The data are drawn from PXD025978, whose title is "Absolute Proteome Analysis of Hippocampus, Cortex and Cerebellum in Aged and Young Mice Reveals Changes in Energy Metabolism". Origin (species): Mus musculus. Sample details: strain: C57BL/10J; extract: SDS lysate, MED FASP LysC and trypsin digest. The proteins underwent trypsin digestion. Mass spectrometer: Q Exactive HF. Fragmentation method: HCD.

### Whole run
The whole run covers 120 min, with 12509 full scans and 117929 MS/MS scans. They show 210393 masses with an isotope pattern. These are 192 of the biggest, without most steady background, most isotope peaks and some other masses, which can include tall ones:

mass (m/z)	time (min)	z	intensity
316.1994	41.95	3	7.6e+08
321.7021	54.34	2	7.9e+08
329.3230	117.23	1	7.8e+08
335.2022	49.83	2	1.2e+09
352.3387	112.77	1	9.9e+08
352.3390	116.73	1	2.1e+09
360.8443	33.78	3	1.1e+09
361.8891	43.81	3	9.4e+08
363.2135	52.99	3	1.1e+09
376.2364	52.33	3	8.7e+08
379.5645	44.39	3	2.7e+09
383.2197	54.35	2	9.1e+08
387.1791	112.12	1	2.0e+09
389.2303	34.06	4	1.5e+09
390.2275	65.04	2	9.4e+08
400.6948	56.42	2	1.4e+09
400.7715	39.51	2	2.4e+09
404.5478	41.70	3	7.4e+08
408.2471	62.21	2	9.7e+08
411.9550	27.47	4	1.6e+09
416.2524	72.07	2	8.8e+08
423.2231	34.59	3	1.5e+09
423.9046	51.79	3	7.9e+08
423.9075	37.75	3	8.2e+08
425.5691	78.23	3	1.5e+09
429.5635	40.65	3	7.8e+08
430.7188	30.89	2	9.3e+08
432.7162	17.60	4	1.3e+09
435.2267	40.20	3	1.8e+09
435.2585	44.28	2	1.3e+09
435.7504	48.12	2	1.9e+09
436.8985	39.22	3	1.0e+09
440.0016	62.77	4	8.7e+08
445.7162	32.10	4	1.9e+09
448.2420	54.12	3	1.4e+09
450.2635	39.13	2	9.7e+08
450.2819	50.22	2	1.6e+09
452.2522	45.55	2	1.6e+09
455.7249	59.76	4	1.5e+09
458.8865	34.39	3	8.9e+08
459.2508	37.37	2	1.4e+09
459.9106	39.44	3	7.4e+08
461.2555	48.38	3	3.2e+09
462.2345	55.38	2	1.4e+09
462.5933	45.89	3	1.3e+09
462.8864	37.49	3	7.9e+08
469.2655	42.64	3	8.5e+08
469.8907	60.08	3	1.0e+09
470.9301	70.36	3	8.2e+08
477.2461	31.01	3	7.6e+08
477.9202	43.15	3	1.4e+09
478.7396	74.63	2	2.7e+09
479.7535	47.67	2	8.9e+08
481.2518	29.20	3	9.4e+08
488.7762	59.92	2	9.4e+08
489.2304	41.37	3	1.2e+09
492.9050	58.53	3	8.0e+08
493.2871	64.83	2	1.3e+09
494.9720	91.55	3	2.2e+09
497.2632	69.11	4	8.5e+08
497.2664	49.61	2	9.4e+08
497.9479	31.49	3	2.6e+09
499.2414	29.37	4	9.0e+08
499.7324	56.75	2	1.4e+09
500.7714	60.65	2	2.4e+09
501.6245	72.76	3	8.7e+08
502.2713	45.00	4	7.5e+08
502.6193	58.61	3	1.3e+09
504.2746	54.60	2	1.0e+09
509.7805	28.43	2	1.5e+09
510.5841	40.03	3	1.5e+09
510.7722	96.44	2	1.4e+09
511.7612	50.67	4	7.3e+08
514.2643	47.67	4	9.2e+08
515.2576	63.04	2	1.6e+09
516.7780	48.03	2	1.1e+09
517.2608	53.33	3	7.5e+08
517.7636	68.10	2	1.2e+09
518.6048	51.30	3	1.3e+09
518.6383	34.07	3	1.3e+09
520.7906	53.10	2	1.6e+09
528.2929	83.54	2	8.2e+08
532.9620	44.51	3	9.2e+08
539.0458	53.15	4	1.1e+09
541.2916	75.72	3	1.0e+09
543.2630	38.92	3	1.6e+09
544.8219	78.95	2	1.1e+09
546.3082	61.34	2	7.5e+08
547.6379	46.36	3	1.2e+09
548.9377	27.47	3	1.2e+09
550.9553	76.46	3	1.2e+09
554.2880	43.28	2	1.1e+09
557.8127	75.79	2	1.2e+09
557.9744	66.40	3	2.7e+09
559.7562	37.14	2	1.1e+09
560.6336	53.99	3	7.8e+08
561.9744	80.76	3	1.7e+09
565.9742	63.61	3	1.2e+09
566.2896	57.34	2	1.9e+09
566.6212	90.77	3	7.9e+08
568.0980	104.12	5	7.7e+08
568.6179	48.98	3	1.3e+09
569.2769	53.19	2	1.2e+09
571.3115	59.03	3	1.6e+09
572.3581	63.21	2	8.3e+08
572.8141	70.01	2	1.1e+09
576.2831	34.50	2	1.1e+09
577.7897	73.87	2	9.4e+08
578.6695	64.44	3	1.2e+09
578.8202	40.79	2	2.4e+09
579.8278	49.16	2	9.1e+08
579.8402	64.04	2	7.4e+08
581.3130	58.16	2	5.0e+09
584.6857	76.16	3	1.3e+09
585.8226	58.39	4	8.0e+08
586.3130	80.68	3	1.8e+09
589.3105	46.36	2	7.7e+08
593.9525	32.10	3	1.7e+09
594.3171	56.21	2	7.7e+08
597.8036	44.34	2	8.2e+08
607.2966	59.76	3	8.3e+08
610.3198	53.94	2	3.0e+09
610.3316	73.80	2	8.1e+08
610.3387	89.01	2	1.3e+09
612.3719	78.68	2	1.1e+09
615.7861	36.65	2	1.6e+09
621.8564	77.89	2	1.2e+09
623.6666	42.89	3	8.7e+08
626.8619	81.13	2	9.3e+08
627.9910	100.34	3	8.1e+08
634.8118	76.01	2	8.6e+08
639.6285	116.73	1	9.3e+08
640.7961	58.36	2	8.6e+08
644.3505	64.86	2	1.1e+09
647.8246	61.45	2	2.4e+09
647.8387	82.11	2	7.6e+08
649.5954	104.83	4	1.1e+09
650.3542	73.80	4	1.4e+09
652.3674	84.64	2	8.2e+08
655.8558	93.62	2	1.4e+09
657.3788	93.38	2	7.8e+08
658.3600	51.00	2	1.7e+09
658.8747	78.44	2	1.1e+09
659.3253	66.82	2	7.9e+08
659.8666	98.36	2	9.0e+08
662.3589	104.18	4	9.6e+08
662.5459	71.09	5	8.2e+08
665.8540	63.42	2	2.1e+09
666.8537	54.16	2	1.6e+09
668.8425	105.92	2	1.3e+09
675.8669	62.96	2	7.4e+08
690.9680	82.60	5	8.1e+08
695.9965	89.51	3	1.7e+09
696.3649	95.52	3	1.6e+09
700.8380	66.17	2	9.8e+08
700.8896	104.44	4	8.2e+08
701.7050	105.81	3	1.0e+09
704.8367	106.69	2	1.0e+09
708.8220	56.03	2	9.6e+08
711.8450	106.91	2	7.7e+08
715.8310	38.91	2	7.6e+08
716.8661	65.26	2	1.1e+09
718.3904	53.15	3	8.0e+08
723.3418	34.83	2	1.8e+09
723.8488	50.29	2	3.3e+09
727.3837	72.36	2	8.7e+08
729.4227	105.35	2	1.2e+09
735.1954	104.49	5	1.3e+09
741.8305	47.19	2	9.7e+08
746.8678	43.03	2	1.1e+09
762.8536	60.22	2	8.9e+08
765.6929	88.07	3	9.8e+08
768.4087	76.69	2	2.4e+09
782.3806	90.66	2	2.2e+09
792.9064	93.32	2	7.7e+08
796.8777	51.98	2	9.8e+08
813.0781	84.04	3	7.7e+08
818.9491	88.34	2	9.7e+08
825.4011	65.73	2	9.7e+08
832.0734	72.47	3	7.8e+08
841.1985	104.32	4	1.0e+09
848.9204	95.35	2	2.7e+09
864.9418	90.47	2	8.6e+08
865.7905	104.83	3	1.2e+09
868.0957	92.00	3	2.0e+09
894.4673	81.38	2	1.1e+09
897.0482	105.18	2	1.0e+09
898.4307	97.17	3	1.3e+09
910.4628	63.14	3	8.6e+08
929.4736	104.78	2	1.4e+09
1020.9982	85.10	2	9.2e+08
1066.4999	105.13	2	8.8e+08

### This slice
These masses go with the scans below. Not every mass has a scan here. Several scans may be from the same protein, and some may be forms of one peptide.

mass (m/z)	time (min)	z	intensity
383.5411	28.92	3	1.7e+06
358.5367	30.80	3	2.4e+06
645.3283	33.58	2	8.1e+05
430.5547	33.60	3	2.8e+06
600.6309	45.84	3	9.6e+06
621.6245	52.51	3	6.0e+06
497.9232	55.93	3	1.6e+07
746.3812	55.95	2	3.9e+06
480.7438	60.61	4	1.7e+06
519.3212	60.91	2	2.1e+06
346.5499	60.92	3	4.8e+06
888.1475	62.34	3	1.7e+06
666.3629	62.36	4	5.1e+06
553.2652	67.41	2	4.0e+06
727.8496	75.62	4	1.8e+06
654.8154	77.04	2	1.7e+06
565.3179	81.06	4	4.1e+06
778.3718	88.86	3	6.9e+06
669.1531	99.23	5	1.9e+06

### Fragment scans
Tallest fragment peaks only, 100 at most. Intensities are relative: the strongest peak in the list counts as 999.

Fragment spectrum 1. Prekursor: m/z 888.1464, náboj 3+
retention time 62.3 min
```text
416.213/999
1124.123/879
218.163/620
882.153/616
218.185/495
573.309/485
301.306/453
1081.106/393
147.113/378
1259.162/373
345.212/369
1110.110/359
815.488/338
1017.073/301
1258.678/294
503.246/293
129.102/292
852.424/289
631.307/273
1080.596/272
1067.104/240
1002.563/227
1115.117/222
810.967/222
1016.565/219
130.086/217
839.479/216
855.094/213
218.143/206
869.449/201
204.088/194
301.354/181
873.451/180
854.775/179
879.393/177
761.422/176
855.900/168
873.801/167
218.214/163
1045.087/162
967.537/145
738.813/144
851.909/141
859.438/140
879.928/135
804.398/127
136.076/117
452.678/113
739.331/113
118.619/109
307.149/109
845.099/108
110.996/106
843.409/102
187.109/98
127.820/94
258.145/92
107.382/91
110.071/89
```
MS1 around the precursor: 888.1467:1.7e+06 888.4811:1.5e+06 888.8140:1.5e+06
Best hit: LNLRSPGTPRGVSSVVGPSAVGASPGDK (0.90)
From: DIS3-like exonuclease 2 (Dis3l2, Q8CI75)
Identified fragments: {"147.113": "y1", "416.213": "y4", "503.246": "y5", "631.307": "y7", "839.479": "b8", "761.422": "b15^2", "810.967": "b16^2", "1016.565": "b21^2", "1045.087": "b22^2", "1080.596": "b23^2", "1124.123": "b24^2", "1258.678": "b27^2", "129.102": "y1-18", "130.086": "y1-17", "307.149": "y7-18^2", "1115.117": "b24-18^2", "882.153": "parent-18^3", "258.145": "SAV internal", "1017.073": "b21^2 iso1", "1081.106": "b23^2 iso1"}

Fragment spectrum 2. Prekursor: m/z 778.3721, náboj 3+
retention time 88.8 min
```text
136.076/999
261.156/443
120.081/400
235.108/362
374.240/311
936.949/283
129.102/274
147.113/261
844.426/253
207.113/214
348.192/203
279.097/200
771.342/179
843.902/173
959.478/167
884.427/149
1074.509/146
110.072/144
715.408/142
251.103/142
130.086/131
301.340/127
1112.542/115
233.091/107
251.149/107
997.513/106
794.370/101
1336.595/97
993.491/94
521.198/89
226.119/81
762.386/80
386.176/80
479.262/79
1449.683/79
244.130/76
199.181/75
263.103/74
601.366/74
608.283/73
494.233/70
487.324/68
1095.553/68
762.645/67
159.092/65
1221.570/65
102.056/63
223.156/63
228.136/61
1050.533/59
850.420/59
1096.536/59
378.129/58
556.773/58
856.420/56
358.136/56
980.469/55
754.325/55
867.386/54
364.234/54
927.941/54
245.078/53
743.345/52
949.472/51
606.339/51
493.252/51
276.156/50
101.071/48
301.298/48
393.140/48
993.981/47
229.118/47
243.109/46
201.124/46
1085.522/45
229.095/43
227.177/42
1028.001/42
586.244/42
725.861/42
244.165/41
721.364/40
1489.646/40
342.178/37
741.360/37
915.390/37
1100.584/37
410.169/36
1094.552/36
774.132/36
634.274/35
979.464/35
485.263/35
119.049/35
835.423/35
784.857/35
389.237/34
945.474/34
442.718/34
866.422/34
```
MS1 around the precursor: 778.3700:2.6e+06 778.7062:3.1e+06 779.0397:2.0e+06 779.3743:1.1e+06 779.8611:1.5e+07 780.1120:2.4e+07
Best hit: YDNQIHIIDFDDENNIINK (0.99)
From: EARP and GARP complex-interacting protein 1 (Eipr1, Q8K0G5)
Identified fragments: {"147.113": "y1", "261.156": "y2", "374.240": "y3", "487.324": "y4", "244.165": "y4^2", "601.366": "y5", "715.408": "y6", "959.478": "y8", "1074.509": "y9", "1221.570": "y10", "1336.595": "y11", "1449.683": "y12", "850.420": "y14^2", "1028.001": "y17^2", "1085.522": "y18^2", "279.097": "b2", "393.140": "b3", "521.198": "b4", "771.342": "b6", "386.176": "b6^2", "884.427": "b7", "442.718": "b7^2", "997.513": "b8", "1112.542": "b9", "556.773": "b9^2", "1489.646": "b12", "129.102": "y1-18", "130.086": "y1-17", "244.130": "y2-17", "866.422": "b7-18", "915.390": "b15-17^2", "251.103": "a2", "743.345": "a6", "199.181": "II-28 internal", "201.124": "ID-28 internal", "223.156": "IH-28 internal", "227.177": "II internal", "228.136": "NI internal", "229.095": "NN internal", "229.118": "ID internal", "235.108": "DF-28 internal", "243.109": "NQ internal", "245.078": "DE internal", "251.149": "IH internal", "263.103": "DF internal", "342.178": "NNI internal", "358.136": "DNQ internal", "364.234": "IHI internal", "378.129": "DFD internal", "479.262": "HIID internal", "493.252": "NQIH internal", "101.071": "immonium Q", "102.056": "immonium E", "110.072": "immonium H", "120.081": "immonium F", "136.076": "immonium Y"}

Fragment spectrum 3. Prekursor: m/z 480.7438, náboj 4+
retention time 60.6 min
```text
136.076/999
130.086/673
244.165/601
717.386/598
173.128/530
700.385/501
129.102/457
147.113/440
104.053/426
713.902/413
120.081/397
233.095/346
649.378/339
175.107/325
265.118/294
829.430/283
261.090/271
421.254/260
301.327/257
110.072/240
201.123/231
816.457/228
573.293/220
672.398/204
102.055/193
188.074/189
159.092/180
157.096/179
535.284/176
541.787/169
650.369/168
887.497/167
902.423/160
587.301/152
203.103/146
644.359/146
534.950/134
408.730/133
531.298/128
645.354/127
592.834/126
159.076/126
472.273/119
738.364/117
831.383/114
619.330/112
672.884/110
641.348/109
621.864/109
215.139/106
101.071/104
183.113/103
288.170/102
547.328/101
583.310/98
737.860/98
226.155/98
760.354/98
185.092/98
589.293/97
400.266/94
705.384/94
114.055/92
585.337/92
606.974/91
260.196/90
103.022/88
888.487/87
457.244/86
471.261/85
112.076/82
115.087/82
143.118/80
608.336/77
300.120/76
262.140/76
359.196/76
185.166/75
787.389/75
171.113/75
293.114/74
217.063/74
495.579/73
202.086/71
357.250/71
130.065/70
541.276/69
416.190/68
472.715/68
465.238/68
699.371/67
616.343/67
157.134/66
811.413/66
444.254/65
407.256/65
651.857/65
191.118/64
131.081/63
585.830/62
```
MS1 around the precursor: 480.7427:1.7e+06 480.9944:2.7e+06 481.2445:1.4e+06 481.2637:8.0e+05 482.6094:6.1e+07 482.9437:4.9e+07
Best hit: TTDSRVQACAAVWRMPK (0.99)
From: EARP and GARP complex-interacting protein 1 (Eipr1, Q8K0G5)
Identified fragments: {"147.113": "y1", "244.165": "y2", "717.386": "y5", "359.196": "y5^2", "816.457": "y6", "408.730": "y6^2", "887.497": "y7", "444.254": "y7^2", "534.950": "y14^3", "573.293": "y15^3", "606.974": "y16^3", "203.103": "b2", "129.102": "y1-18", "130.086": "y1-17", "226.155": "y2-18", "185.092": "b2-18", "300.120": "b3-18", "472.715": "b9-18^2", "175.107": "a2", "101.071": "immonium Q", "104.053": "immonium M", "159.092": "immonium W", "535.284": "y14^3 iso1"}

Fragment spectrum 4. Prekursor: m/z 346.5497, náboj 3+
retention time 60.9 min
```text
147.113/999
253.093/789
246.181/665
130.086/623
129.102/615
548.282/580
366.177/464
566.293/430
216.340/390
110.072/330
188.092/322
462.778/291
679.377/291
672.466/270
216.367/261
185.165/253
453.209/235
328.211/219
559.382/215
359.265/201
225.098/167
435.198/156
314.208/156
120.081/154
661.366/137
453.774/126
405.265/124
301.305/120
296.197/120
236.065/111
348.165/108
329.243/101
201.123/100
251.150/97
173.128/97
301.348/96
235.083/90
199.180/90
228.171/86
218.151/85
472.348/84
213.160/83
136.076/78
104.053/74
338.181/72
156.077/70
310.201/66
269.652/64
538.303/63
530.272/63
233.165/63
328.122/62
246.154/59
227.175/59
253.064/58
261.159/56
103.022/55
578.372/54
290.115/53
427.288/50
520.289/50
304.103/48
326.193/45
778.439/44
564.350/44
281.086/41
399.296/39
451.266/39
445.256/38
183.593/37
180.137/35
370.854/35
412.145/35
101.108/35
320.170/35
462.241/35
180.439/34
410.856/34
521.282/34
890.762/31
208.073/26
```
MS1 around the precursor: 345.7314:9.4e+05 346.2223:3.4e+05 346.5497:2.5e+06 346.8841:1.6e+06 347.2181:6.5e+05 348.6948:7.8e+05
Best hit: IDHLSLIVK (0.99)
From: Protein FAM81A (Fam81a, Q3UXZ6)
Identified fragments: {"147.113": "y1", "246.181": "y2", "359.265": "y3", "180.137": "y3^2", "472.348": "y4", "559.382": "y5", "672.466": "y6", "405.265": "y7^2", "462.778": "y8^2", "366.177": "b3", "183.593": "b3^2", "566.293": "b5", "679.377": "b6", "129.102": "y1-18", "130.086": "y1-17", "228.171": "y2-18", "453.774": "y8-18^2", "348.165": "b3-18", "548.282": "b5-18", "661.366": "b6-18", "201.123": "a2", "338.181": "a3", "185.165": "IV-28 internal", "199.180": "LI-28 internal", "213.160": "IV internal", "225.098": "DH-28 internal", "227.175": "LI internal", "251.150": "HL internal", "253.093": "DH internal", "296.197": "LSL-18 internal", "314.208": "LSL internal", "427.288": "LSLI internal", "451.266": "HLSL internal", "453.209": "DHLS internal", "101.108": "immonium K", "110.072": "immonium H"}

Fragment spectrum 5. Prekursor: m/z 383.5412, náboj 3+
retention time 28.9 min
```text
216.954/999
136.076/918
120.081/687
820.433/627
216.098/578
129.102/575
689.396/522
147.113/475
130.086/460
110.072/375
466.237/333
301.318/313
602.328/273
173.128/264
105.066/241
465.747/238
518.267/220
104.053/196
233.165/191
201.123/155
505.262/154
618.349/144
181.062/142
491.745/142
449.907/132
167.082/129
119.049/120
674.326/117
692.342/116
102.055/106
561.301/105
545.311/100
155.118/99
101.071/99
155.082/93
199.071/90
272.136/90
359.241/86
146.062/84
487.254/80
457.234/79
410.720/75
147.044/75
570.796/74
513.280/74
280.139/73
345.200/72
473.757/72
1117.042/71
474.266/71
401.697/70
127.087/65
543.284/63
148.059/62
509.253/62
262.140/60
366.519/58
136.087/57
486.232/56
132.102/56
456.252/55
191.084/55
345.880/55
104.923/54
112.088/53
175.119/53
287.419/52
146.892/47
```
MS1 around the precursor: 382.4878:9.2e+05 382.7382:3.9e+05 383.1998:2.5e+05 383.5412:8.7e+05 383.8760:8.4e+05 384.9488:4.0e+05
Best hit: LSQMSARLDK (0.99)
From: Protein FAM81A (Fam81a, Q3UXZ6)
Identified fragments: {"147.113": "y1", "262.140": "y2", "689.396": "y6", "345.200": "y6^2", "820.433": "y7", "410.720": "y7^2", "518.267": "y9^2", "201.123": "b2", "129.102": "y1-18", "130.086": "y1-17", "465.747": "y8-18^2", "466.237": "y8-17^2", "173.128": "a2", "101.071": "immonium Q", "104.053": "immonium M", "112.088": "immonium R-17"}

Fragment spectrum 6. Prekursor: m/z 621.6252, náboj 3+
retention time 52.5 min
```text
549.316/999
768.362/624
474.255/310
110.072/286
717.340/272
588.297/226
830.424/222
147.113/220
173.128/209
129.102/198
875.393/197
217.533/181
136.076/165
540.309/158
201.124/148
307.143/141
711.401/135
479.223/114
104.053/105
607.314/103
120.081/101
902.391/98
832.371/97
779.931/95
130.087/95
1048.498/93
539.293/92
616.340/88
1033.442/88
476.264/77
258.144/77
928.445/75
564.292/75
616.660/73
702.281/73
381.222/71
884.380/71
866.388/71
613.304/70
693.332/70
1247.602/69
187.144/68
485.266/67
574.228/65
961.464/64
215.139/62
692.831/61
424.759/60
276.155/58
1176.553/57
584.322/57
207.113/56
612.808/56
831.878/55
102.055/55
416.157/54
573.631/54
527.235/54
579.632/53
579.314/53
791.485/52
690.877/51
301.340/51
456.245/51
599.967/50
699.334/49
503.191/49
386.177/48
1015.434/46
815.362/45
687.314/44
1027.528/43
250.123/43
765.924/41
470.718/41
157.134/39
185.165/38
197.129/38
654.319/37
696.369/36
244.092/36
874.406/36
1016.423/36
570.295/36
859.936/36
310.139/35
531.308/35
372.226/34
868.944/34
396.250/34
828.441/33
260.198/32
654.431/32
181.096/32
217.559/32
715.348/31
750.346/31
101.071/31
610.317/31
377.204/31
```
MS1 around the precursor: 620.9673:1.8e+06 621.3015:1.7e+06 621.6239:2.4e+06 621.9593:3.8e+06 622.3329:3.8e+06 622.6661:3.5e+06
Best hit: LSYDHAQSMIENPTEK (0.99)
From: DIS3-like exonuclease 2 (Dis3l2, Q8CI75)
Identified fragments: {"147.113": "y1", "276.155": "y2", "377.204": "y3", "474.255": "y4", "588.297": "y5", "717.340": "y6", "830.424": "y7", "961.464": "y8", "1048.498": "y9", "1176.553": "y10", "1247.602": "y11", "692.831": "y12^2", "750.346": "y13^2", "831.878": "y14^2", "875.393": "y15^2", "201.124": "b2", "687.314": "b6", "815.362": "b7", "902.391": "b8", "1033.442": "b9", "129.102": "y1-18", "130.087": "y1-17", "258.144": "y2-18", "456.245": "y4-18", "570.295": "y5-18", "699.334": "y6-18", "866.388": "y15-18^2", "884.380": "b8-18", "1015.434": "b9-18", "1016.423": "b9-17", "173.128": "a2", "874.406": "a8", "244.092": "EN internal", "416.157": "YDH internal", "503.191": "SYDH internal", "101.071": "immonium Q", "102.055": "immonium E", "104.053": "immonium M", "110.072": "immonium H", "136.076": "immonium Y", "693.332": "y12^2 iso1"}
Likely interfering peptide: GGDRVPADLRIISAHGCK [z=3] - y2 250.123, y3 307.143, b4 386.177, b8 768.362, y8 828.441

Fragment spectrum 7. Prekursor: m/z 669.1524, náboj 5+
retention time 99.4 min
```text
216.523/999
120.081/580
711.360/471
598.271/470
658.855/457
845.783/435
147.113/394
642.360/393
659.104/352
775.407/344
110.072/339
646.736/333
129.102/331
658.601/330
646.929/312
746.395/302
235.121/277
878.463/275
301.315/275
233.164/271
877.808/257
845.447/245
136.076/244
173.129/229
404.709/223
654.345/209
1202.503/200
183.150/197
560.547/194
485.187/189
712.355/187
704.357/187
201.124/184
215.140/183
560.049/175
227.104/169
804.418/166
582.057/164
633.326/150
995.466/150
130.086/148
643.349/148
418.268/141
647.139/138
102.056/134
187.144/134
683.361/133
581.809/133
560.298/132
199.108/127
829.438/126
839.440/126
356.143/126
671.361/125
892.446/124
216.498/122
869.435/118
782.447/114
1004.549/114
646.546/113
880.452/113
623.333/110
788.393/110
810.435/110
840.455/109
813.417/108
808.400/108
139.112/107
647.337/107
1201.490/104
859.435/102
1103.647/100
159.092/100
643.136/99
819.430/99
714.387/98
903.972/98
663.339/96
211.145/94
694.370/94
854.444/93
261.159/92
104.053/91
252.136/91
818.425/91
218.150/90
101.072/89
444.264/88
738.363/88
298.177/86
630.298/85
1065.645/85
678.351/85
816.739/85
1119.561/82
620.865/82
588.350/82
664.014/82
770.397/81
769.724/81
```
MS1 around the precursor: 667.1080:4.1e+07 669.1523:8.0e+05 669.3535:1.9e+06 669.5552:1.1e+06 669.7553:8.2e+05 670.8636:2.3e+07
Best hit: IPEEELPPISPEHSVEEVHQAVLNLHSIAK (0.90)
From: DIS3-like exonuclease 2 (Dis3l2, Q8CI75)
Identified fragments: {"147.113": "y1", "218.150": "y2", "418.268": "y4", "782.447": "y7", "1065.645": "y10", "444.264": "y12^3", "746.395": "y20^3", "775.407": "y21^3", "845.447": "y23^3", "877.808": "y24^3", "211.145": "b2", "598.271": "b5", "711.360": "b6", "808.400": "b7", "892.446": "b16^2", "129.102": "y1-18", "130.086": "y1-17", "201.124": "y2-17", "588.350": "y11-18^2", "183.150": "a2", "683.361": "a6", "298.177": "PIS internal", "356.143": "PEE internal", "485.187": "PEEE internal", "101.072": "immonium Q", "102.056": "immonium E", "110.072": "immonium H", "845.783": "y23^3 iso1"}

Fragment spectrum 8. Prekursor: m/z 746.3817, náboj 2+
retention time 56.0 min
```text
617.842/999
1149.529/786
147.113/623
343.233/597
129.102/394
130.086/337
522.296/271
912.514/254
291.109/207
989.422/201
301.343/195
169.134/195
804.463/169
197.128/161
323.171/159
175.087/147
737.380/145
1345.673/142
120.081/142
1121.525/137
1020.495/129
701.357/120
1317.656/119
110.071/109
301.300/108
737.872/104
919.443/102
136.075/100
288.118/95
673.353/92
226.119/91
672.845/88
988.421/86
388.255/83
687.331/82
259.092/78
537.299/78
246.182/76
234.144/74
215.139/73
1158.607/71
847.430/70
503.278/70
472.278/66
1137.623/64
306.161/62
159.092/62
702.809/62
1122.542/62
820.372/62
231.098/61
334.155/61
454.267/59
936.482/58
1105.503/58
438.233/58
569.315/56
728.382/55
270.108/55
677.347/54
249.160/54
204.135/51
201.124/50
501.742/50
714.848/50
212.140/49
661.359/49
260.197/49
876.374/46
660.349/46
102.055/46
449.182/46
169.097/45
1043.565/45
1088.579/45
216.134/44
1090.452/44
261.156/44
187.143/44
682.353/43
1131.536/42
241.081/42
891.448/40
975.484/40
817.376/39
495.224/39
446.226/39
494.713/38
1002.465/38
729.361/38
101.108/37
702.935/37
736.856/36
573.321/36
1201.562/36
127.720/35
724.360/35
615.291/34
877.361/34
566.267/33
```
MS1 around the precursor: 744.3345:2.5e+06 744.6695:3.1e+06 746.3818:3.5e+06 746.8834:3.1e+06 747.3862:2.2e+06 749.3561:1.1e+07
Best hit: FWDTRNVTEPVK (0.99)
From: EARP and GARP complex-interacting protein 1 (Eipr1, Q8K0G5)
Identified fragments: {"147.113": "y1", "246.182": "y2", "343.233": "y3", "472.278": "y4", "573.321": "y5", "522.296": "y9^2", "1158.607": "y10", "672.845": "y11^2", "334.155": "b2", "449.182": "b3", "820.372": "b6", "919.443": "b7", "1020.495": "b8", "1149.529": "b9", "129.102": "y1-18", "130.086": "y1-17", "454.267": "y4-18", "1002.465": "b8-18", "501.742": "b8-18^2", "1131.536": "b9-18", "566.267": "b9-18^2", "615.291": "b10-17^2", "306.161": "a2", "891.448": "a7", "737.380": "parent-18^2", "737.872": "parent-17^2", "101.108": "immonium K", "102.055": "immonium E", "120.081": "immonium F", "159.092": "immonium W"}

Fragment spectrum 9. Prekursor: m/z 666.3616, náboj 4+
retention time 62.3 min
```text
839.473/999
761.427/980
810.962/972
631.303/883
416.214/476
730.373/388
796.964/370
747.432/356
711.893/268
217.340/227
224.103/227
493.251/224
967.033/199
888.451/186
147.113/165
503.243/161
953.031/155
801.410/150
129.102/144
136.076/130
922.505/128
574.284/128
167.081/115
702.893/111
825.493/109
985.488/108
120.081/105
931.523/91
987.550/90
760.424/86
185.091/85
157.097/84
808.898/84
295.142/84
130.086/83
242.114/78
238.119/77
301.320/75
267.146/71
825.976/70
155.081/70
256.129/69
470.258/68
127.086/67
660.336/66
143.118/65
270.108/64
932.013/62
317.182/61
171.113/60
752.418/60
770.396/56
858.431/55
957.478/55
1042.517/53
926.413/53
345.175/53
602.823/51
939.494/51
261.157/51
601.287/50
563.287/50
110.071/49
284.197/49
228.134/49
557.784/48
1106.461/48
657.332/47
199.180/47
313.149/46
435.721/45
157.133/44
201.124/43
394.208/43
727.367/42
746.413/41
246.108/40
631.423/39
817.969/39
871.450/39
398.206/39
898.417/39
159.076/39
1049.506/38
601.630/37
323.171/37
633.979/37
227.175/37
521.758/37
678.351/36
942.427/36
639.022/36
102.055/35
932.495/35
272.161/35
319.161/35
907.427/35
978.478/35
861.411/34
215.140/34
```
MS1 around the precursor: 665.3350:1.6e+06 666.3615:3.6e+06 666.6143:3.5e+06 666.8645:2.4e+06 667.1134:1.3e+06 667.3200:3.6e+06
The same neutral mass as scan 1, at another charge and at about the same time. Recurring here: scan 1's b8, b15^2, b16^2, y1, y4, y5 and y7.
Best hit: LNLRSPGTPRGVSSVVGPSAVGASPGDK (0.99)
From: DIS3-like exonuclease 2 (Dis3l2, Q8CI75)
Identified fragments: {"147.113": "y1", "319.161": "y3", "416.214": "y4", "503.243": "y5", "574.284": "y6", "631.303": "y7", "730.373": "y8", "801.410": "y9", "985.488": "y11", "493.251": "y11^2", "1042.517": "y12", "521.758": "y12^2", "228.134": "b2", "839.473": "b8", "711.893": "b14^2", "761.427": "b15^2", "810.962": "b16^2", "931.523": "b19^2", "967.033": "b20^2", "129.102": "y1-18", "130.086": "y1-17", "398.206": "y4-18", "435.721": "y10-18^2", "702.893": "b14-18^2", "752.418": "b15-18^2", "922.505": "b19-18^2", "127.086": "PG-28 internal", "143.118": "AV-28 internal", "155.081": "PG internal", "157.097": "GV internal", "159.076": "GT internal", "167.081": "SP-18 internal", "171.113": "AV internal", "185.091": "SP internal", "224.103": "SPG-18 internal", "238.119": "PGT-18 internal", "242.114": "SPG internal", "256.129": "PGT internal", "270.108": "PGD internal", "313.149": "GPSA internal"}

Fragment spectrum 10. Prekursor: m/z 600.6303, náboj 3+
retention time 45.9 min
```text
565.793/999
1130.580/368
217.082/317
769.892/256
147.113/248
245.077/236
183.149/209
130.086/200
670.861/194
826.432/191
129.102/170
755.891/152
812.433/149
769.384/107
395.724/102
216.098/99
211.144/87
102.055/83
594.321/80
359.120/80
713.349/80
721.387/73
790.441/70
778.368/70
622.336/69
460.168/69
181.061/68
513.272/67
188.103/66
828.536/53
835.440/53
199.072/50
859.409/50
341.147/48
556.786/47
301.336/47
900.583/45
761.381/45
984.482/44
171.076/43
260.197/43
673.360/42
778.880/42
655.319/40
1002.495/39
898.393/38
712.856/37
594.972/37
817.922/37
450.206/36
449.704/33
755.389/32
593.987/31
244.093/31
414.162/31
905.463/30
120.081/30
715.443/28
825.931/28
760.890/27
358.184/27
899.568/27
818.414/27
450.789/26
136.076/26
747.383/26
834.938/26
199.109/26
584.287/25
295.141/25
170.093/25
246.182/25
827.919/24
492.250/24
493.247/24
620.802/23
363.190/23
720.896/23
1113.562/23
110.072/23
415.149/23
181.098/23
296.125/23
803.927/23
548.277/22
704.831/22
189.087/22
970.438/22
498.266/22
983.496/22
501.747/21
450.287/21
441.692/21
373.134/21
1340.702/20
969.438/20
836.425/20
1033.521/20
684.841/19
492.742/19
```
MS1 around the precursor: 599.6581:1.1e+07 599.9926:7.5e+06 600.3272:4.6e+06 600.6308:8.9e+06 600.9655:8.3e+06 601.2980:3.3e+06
Best hit: DENTPIPQDTRGLSEK (0.99)
From: DIS3-like exonuclease 2 (Dis3l2, Q8CI75)
Identified fragments: {"147.113": "y1", "363.190": "y3", "790.441": "y7", "395.724": "y7^2", "905.463": "y8", "1033.521": "y9", "1130.580": "y10", "565.793": "y10^2", "622.336": "y11^2", "670.861": "y12^2", "721.387": "y13^2", "245.077": "b2", "359.120": "b3", "460.168": "b4", "129.102": "y1-18", "130.086": "y1-17", "1113.562": "y10-17", "556.786": "y10-18^2", "769.892": "y14-17^2", "217.082": "a2", "181.098": "TP-18 internal", "183.149": "PI-28 internal", "188.103": "NT-28 internal", "199.109": "TP internal", "211.144": "PI internal", "216.098": "NT internal", "244.093": "EN internal", "341.147": "PQD internal", "102.055": "immonium E"}
Likely interfering peptide: NSRPEANEALERGLLK [z=3] - y2 260.197, b3 358.184, b6 655.319, y6 715.443, y8 899.568, b9 969.438

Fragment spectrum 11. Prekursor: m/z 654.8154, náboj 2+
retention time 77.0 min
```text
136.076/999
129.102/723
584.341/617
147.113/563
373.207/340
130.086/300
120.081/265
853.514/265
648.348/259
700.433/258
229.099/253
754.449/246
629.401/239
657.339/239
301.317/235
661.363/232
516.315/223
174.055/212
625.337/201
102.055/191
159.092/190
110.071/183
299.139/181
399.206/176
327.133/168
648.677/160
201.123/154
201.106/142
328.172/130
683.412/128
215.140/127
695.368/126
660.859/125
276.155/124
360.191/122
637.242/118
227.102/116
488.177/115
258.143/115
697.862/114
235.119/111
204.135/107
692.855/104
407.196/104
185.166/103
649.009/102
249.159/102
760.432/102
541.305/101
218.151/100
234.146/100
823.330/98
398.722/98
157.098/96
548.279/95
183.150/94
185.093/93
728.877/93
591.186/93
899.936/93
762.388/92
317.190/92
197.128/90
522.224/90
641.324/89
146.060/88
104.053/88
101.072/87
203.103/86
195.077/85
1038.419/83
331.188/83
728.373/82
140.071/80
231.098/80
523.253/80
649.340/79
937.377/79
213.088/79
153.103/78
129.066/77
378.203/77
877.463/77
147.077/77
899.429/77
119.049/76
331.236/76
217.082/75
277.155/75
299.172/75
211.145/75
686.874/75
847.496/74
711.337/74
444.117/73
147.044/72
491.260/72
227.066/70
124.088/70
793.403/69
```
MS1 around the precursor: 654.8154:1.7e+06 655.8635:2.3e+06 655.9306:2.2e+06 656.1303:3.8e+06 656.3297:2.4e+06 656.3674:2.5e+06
Best hit: EDCNFALGQLAK (0.99)
From: DIS3-like exonuclease 2 (Dis3l2, Q8CI75)
Identified fragments: {"147.113": "y1", "218.151": "y2", "331.236": "y3", "516.315": "y5", "629.401": "y6", "700.433": "y7", "847.496": "y8", "129.102": "y1-18", "130.086": "y1-17", "201.123": "y2-17", "683.412": "y7-17", "227.066": "b2-18", "444.117": "b4-18", "591.186": "b5-18", "102.055": "a1", "217.082": "a2", "101.072": "immonium Q", "120.081": "immonium F"}

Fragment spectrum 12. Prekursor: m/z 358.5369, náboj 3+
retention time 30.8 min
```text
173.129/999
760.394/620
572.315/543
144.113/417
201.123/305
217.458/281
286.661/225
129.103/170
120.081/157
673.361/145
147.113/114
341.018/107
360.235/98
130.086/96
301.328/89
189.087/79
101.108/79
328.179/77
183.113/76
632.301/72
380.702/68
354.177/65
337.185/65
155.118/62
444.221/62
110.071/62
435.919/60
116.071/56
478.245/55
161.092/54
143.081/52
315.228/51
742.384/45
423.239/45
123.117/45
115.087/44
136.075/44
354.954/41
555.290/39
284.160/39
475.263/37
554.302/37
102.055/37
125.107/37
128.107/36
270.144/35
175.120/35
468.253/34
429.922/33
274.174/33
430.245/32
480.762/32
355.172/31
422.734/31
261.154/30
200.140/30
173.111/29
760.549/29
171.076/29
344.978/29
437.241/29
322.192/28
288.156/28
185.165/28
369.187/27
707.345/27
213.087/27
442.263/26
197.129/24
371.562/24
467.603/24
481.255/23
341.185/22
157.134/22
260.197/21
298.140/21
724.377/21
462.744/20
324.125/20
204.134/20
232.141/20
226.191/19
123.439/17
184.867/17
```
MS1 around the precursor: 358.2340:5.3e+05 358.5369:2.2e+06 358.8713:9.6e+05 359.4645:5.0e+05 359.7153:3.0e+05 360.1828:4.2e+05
Best hit: LSISTPDRGK (0.99)
From: DIS3-like exonuclease 2 (Dis3l2, Q8CI75)
Identified fragments: {"147.113": "y1", "204.134": "y2", "360.235": "y3", "475.263": "y4", "572.315": "y5", "286.661": "y5^2", "673.361": "y6", "337.185": "y6^2", "760.394": "y7", "380.702": "y7^2", "437.241": "y8^2", "480.762": "y9^2", "201.123": "b2", "129.103": "y1-18", "130.086": "y1-17", "554.302": "y5-18", "555.290": "y5-17", "328.179": "y6-18^2", "742.384": "y7-18", "183.113": "b2-18", "173.129": "a2", "161.092": "ST-28 internal", "171.076": "ST-18 internal", "189.087": "ST internal", "213.087": "PD internal", "270.144": "SIS-18 internal", "288.156": "SIS internal", "369.187": "PDR internal", "101.108": "immonium K"}

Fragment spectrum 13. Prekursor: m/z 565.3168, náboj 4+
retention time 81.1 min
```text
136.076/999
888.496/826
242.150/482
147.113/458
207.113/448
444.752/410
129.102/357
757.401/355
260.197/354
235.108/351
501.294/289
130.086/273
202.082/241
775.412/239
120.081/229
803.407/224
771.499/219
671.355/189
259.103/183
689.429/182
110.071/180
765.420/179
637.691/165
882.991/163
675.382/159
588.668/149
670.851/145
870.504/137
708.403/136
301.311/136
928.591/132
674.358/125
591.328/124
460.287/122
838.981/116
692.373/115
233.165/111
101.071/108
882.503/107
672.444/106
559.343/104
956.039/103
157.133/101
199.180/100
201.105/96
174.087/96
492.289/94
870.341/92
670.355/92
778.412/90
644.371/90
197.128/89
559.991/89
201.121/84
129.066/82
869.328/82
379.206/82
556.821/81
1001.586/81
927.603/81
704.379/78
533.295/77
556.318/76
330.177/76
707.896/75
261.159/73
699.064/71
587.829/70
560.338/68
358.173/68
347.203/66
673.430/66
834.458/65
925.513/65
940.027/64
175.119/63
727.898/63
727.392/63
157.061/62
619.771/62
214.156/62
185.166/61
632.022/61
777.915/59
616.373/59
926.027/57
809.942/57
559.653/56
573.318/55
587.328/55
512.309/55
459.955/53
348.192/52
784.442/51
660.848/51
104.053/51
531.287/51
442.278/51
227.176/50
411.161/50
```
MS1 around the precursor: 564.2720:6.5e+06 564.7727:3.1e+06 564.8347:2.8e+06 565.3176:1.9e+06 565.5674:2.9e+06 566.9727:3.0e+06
Best hit: YALFSPSDHRVPRIYVPLK (0.90)
From: DIS3-like exonuclease 2 (Dis3l2, Q8CI75)
Identified fragments: {"147.113": "y1", "260.197": "y2", "689.429": "y11^2", "459.955": "y11^3", "838.981": "y14^2", "559.653": "y14^3", "882.503": "y15^2", "588.668": "y15^3", "956.039": "y16^2", "637.691": "y16^3", "675.382": "y17^3", "699.064": "y18^3", "235.108": "b2", "348.192": "b3", "129.102": "y1-18", "130.086": "y1-17", "330.177": "b3-18", "207.113": "a2", "110.071": "immonium H", "120.081": "immonium F", "136.076": "immonium Y", "559.991": "y14^3 iso1"}
Likely interfering peptide: NSGVVILADLK [z=2] - b2 202.082, b3 259.103, b4 358.173, y5 559.343, y7 771.499

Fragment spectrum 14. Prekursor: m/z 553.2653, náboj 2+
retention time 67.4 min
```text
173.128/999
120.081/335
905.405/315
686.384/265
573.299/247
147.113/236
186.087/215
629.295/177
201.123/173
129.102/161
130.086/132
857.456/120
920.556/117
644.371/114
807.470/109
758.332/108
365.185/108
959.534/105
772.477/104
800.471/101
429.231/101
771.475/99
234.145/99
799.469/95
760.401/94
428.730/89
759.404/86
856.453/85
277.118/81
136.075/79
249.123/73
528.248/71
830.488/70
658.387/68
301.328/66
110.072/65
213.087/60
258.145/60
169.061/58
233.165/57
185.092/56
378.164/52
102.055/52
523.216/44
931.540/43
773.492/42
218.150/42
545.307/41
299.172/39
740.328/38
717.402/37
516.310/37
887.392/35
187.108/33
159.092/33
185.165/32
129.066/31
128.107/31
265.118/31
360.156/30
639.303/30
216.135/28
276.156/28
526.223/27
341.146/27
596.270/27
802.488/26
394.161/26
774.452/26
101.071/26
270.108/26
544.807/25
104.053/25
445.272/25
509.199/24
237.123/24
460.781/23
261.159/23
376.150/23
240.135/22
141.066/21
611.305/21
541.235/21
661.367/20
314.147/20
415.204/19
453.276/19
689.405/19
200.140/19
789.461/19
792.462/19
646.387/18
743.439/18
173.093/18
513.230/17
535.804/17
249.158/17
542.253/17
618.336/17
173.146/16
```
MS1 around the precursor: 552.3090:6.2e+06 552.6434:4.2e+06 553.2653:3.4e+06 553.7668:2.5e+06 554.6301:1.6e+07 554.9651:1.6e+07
Best hit: SIFETYMSK (0.99)
From: DIS3-like exonuclease 2 (Dis3l2, Q8CI75)
Identified fragments: {"147.113": "y1", "234.145": "y2", "365.185": "y3", "528.248": "y4", "629.295": "y5", "758.332": "y6", "905.405": "y7", "201.123": "b2", "129.102": "y1-18", "130.086": "y1-17", "216.135": "y2-18", "740.328": "y6-18", "887.392": "y7-18", "173.128": "a2", "360.156": "FET-18 internal", "376.150": "ETY-18 internal", "378.164": "FET internal", "394.161": "ETY internal", "102.055": "immonium E", "104.053": "immonium M", "120.081": "immonium F", "136.075": "immonium Y"}
Likely interfering peptide: SRTVELLPDGAANLAK [z=3] - y2 218.150, y5 516.310, b5 573.299, y7 644.371, b6 686.384, y8 759.404, b7 799.469, y9 856.453

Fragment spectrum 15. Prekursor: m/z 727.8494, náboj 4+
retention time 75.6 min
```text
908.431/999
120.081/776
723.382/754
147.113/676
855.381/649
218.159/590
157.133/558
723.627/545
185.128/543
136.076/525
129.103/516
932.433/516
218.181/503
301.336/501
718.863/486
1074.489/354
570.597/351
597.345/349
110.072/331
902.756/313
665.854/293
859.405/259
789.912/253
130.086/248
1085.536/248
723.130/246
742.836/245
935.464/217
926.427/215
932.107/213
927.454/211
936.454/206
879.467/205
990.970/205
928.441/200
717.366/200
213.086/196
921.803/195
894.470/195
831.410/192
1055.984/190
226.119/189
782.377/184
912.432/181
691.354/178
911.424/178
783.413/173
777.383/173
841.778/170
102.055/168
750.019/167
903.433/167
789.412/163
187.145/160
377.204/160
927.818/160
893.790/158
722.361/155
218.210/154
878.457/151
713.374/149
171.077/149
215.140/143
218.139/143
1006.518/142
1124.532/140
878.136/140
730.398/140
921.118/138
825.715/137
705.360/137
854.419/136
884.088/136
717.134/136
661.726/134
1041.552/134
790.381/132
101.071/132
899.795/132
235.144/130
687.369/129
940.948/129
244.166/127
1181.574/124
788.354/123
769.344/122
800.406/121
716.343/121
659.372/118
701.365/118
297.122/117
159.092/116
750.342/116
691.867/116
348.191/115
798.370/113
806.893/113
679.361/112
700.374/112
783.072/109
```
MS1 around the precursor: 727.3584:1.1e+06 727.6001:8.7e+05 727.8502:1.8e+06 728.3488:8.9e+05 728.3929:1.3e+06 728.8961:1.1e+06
Best hit: LAFTLDHETGLPQGCHIYEYRDSNK isolated at M+1 (0.99)
From: DIS3-like exonuclease 2 (Dis3l2, Q8CI75)
Identified fragments: {"147.113": "y1", "348.191": "y3", "782.377": "y6", "911.424": "y7", "1074.489": "y8", "742.836": "y12^2", "855.381": "y14^2", "570.597": "y14^3", "990.970": "y17^2", "825.715": "y21^3", "859.405": "y22^3", "908.431": "y23^3", "932.107": "y24^3", "185.128": "b2", "927.454": "b8", "1085.536": "b10", "129.103": "y1-18", "130.086": "y1-17", "903.433": "y15-17^2", "157.133": "a2", "101.071": "immonium Q", "102.055": "immonium E", "110.072": "immonium H", "120.081": "immonium F", "136.076": "immonium Y", "912.432": "y7 iso1", "932.433": "y24^3 iso1"}

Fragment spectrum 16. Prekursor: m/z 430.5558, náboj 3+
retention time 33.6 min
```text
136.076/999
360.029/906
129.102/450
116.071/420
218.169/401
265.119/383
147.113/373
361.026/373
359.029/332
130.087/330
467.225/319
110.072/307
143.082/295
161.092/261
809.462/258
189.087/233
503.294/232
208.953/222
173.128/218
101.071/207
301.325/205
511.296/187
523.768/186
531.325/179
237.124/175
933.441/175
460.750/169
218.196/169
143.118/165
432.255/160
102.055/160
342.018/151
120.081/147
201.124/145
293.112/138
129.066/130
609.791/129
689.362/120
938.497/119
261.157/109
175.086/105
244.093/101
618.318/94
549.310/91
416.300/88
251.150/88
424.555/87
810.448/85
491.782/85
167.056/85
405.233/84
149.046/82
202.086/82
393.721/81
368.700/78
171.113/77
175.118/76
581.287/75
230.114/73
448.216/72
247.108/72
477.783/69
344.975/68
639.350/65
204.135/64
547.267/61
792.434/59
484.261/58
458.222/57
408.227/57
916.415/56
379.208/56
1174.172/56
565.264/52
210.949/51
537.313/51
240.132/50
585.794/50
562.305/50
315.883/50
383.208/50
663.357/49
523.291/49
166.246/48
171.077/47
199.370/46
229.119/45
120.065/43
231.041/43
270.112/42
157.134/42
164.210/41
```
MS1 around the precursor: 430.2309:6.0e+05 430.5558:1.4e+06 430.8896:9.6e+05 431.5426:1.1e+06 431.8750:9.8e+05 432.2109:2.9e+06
Best hit: STYEGLQHLNK (0.99)
From: Protein FAM81A (Fam81a, Q3UXZ6)
Identified fragments: {"147.113": "y1", "261.157": "y2", "511.296": "y4", "639.350": "y5", "809.462": "y7", "405.233": "y7^2", "938.497": "y8", "189.087": "b2", "916.415": "b8", "129.102": "y1-18", "130.087": "y1-17", "792.434": "y7-17", "460.750": "y8-18^2", "171.077": "b2-18", "161.092": "a2", "424.555": "parent-18^3", "379.208": "LQH internal", "101.071": "immonium Q", "102.055": "immonium E", "110.072": "immonium H", "136.076": "immonium Y"}

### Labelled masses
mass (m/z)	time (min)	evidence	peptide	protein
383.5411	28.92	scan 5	LSQMSARLDK	Fam81a
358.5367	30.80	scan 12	LSISTPDRGK	Dis3l2
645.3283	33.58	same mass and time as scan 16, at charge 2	STYEGLQHLNK	Fam81a
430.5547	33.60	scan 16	STYEGLQHLNK	Fam81a
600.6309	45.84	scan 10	DENTPIPQDTRGLSEK	Dis3l2
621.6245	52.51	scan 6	LSYDHAQSMIENPTEK	Dis3l2
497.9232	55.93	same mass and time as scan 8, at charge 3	FWDTRNVTEPVK	Eipr1
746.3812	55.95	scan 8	FWDTRNVTEPVK	Eipr1
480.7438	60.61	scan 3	TTDSRVQACAAVWRMPK	Eipr1
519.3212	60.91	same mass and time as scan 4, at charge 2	IDHLSLIVK	Fam81a
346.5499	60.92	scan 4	IDHLSLIVK	Fam81a
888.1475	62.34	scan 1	LNLRSPGTPRGVSSVVGPSAVGASPGDK	Dis3l2
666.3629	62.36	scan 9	LNLRSPGTPRGVSSVVGPSAVGASPGDK	Dis3l2
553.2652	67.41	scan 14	SIFETYMSK	Dis3l2
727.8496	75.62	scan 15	LAFTLDHETGLPQGCHIYEYRDSNK isolated at M+1	Dis3l2
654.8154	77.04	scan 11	EDCNFALGQLAK	Dis3l2
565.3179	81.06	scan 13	YALFSPSDHRVPRIYVPLK	Dis3l2
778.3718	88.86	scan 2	YDNQIHIIDFDDENNIINK	Eipr1
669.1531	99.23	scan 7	IPEEELPPISPEHSVEEVHQAVLNLHSIAK	Dis3l2

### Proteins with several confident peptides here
- Scans 1, 6, 7, 9, 10, 11, 12, 13, 14 and 15: 9 peptides of DIS3-like exonuclease 2 (Dis3l2, Q8CI75). These scans cover residues 8-35, 48-56, 191-200, 210-225, 263-281, 308-319, 490-535 and 554-578 of its 870 residues.
- Scans 2, 3 and 8: 3 peptides of EARP and GARP complex-interacting protein 1 (Eipr1, Q8K0G5). These scans cover residues 39-57, 87-103 and 255-266 of its 386 residues.
- Scans 4, 5 and 16: 3 peptides of Protein FAM81A (Fam81a, Q3UXZ6). These scans cover residues 149-159, 248-256 and 270-279 of its 364 residues.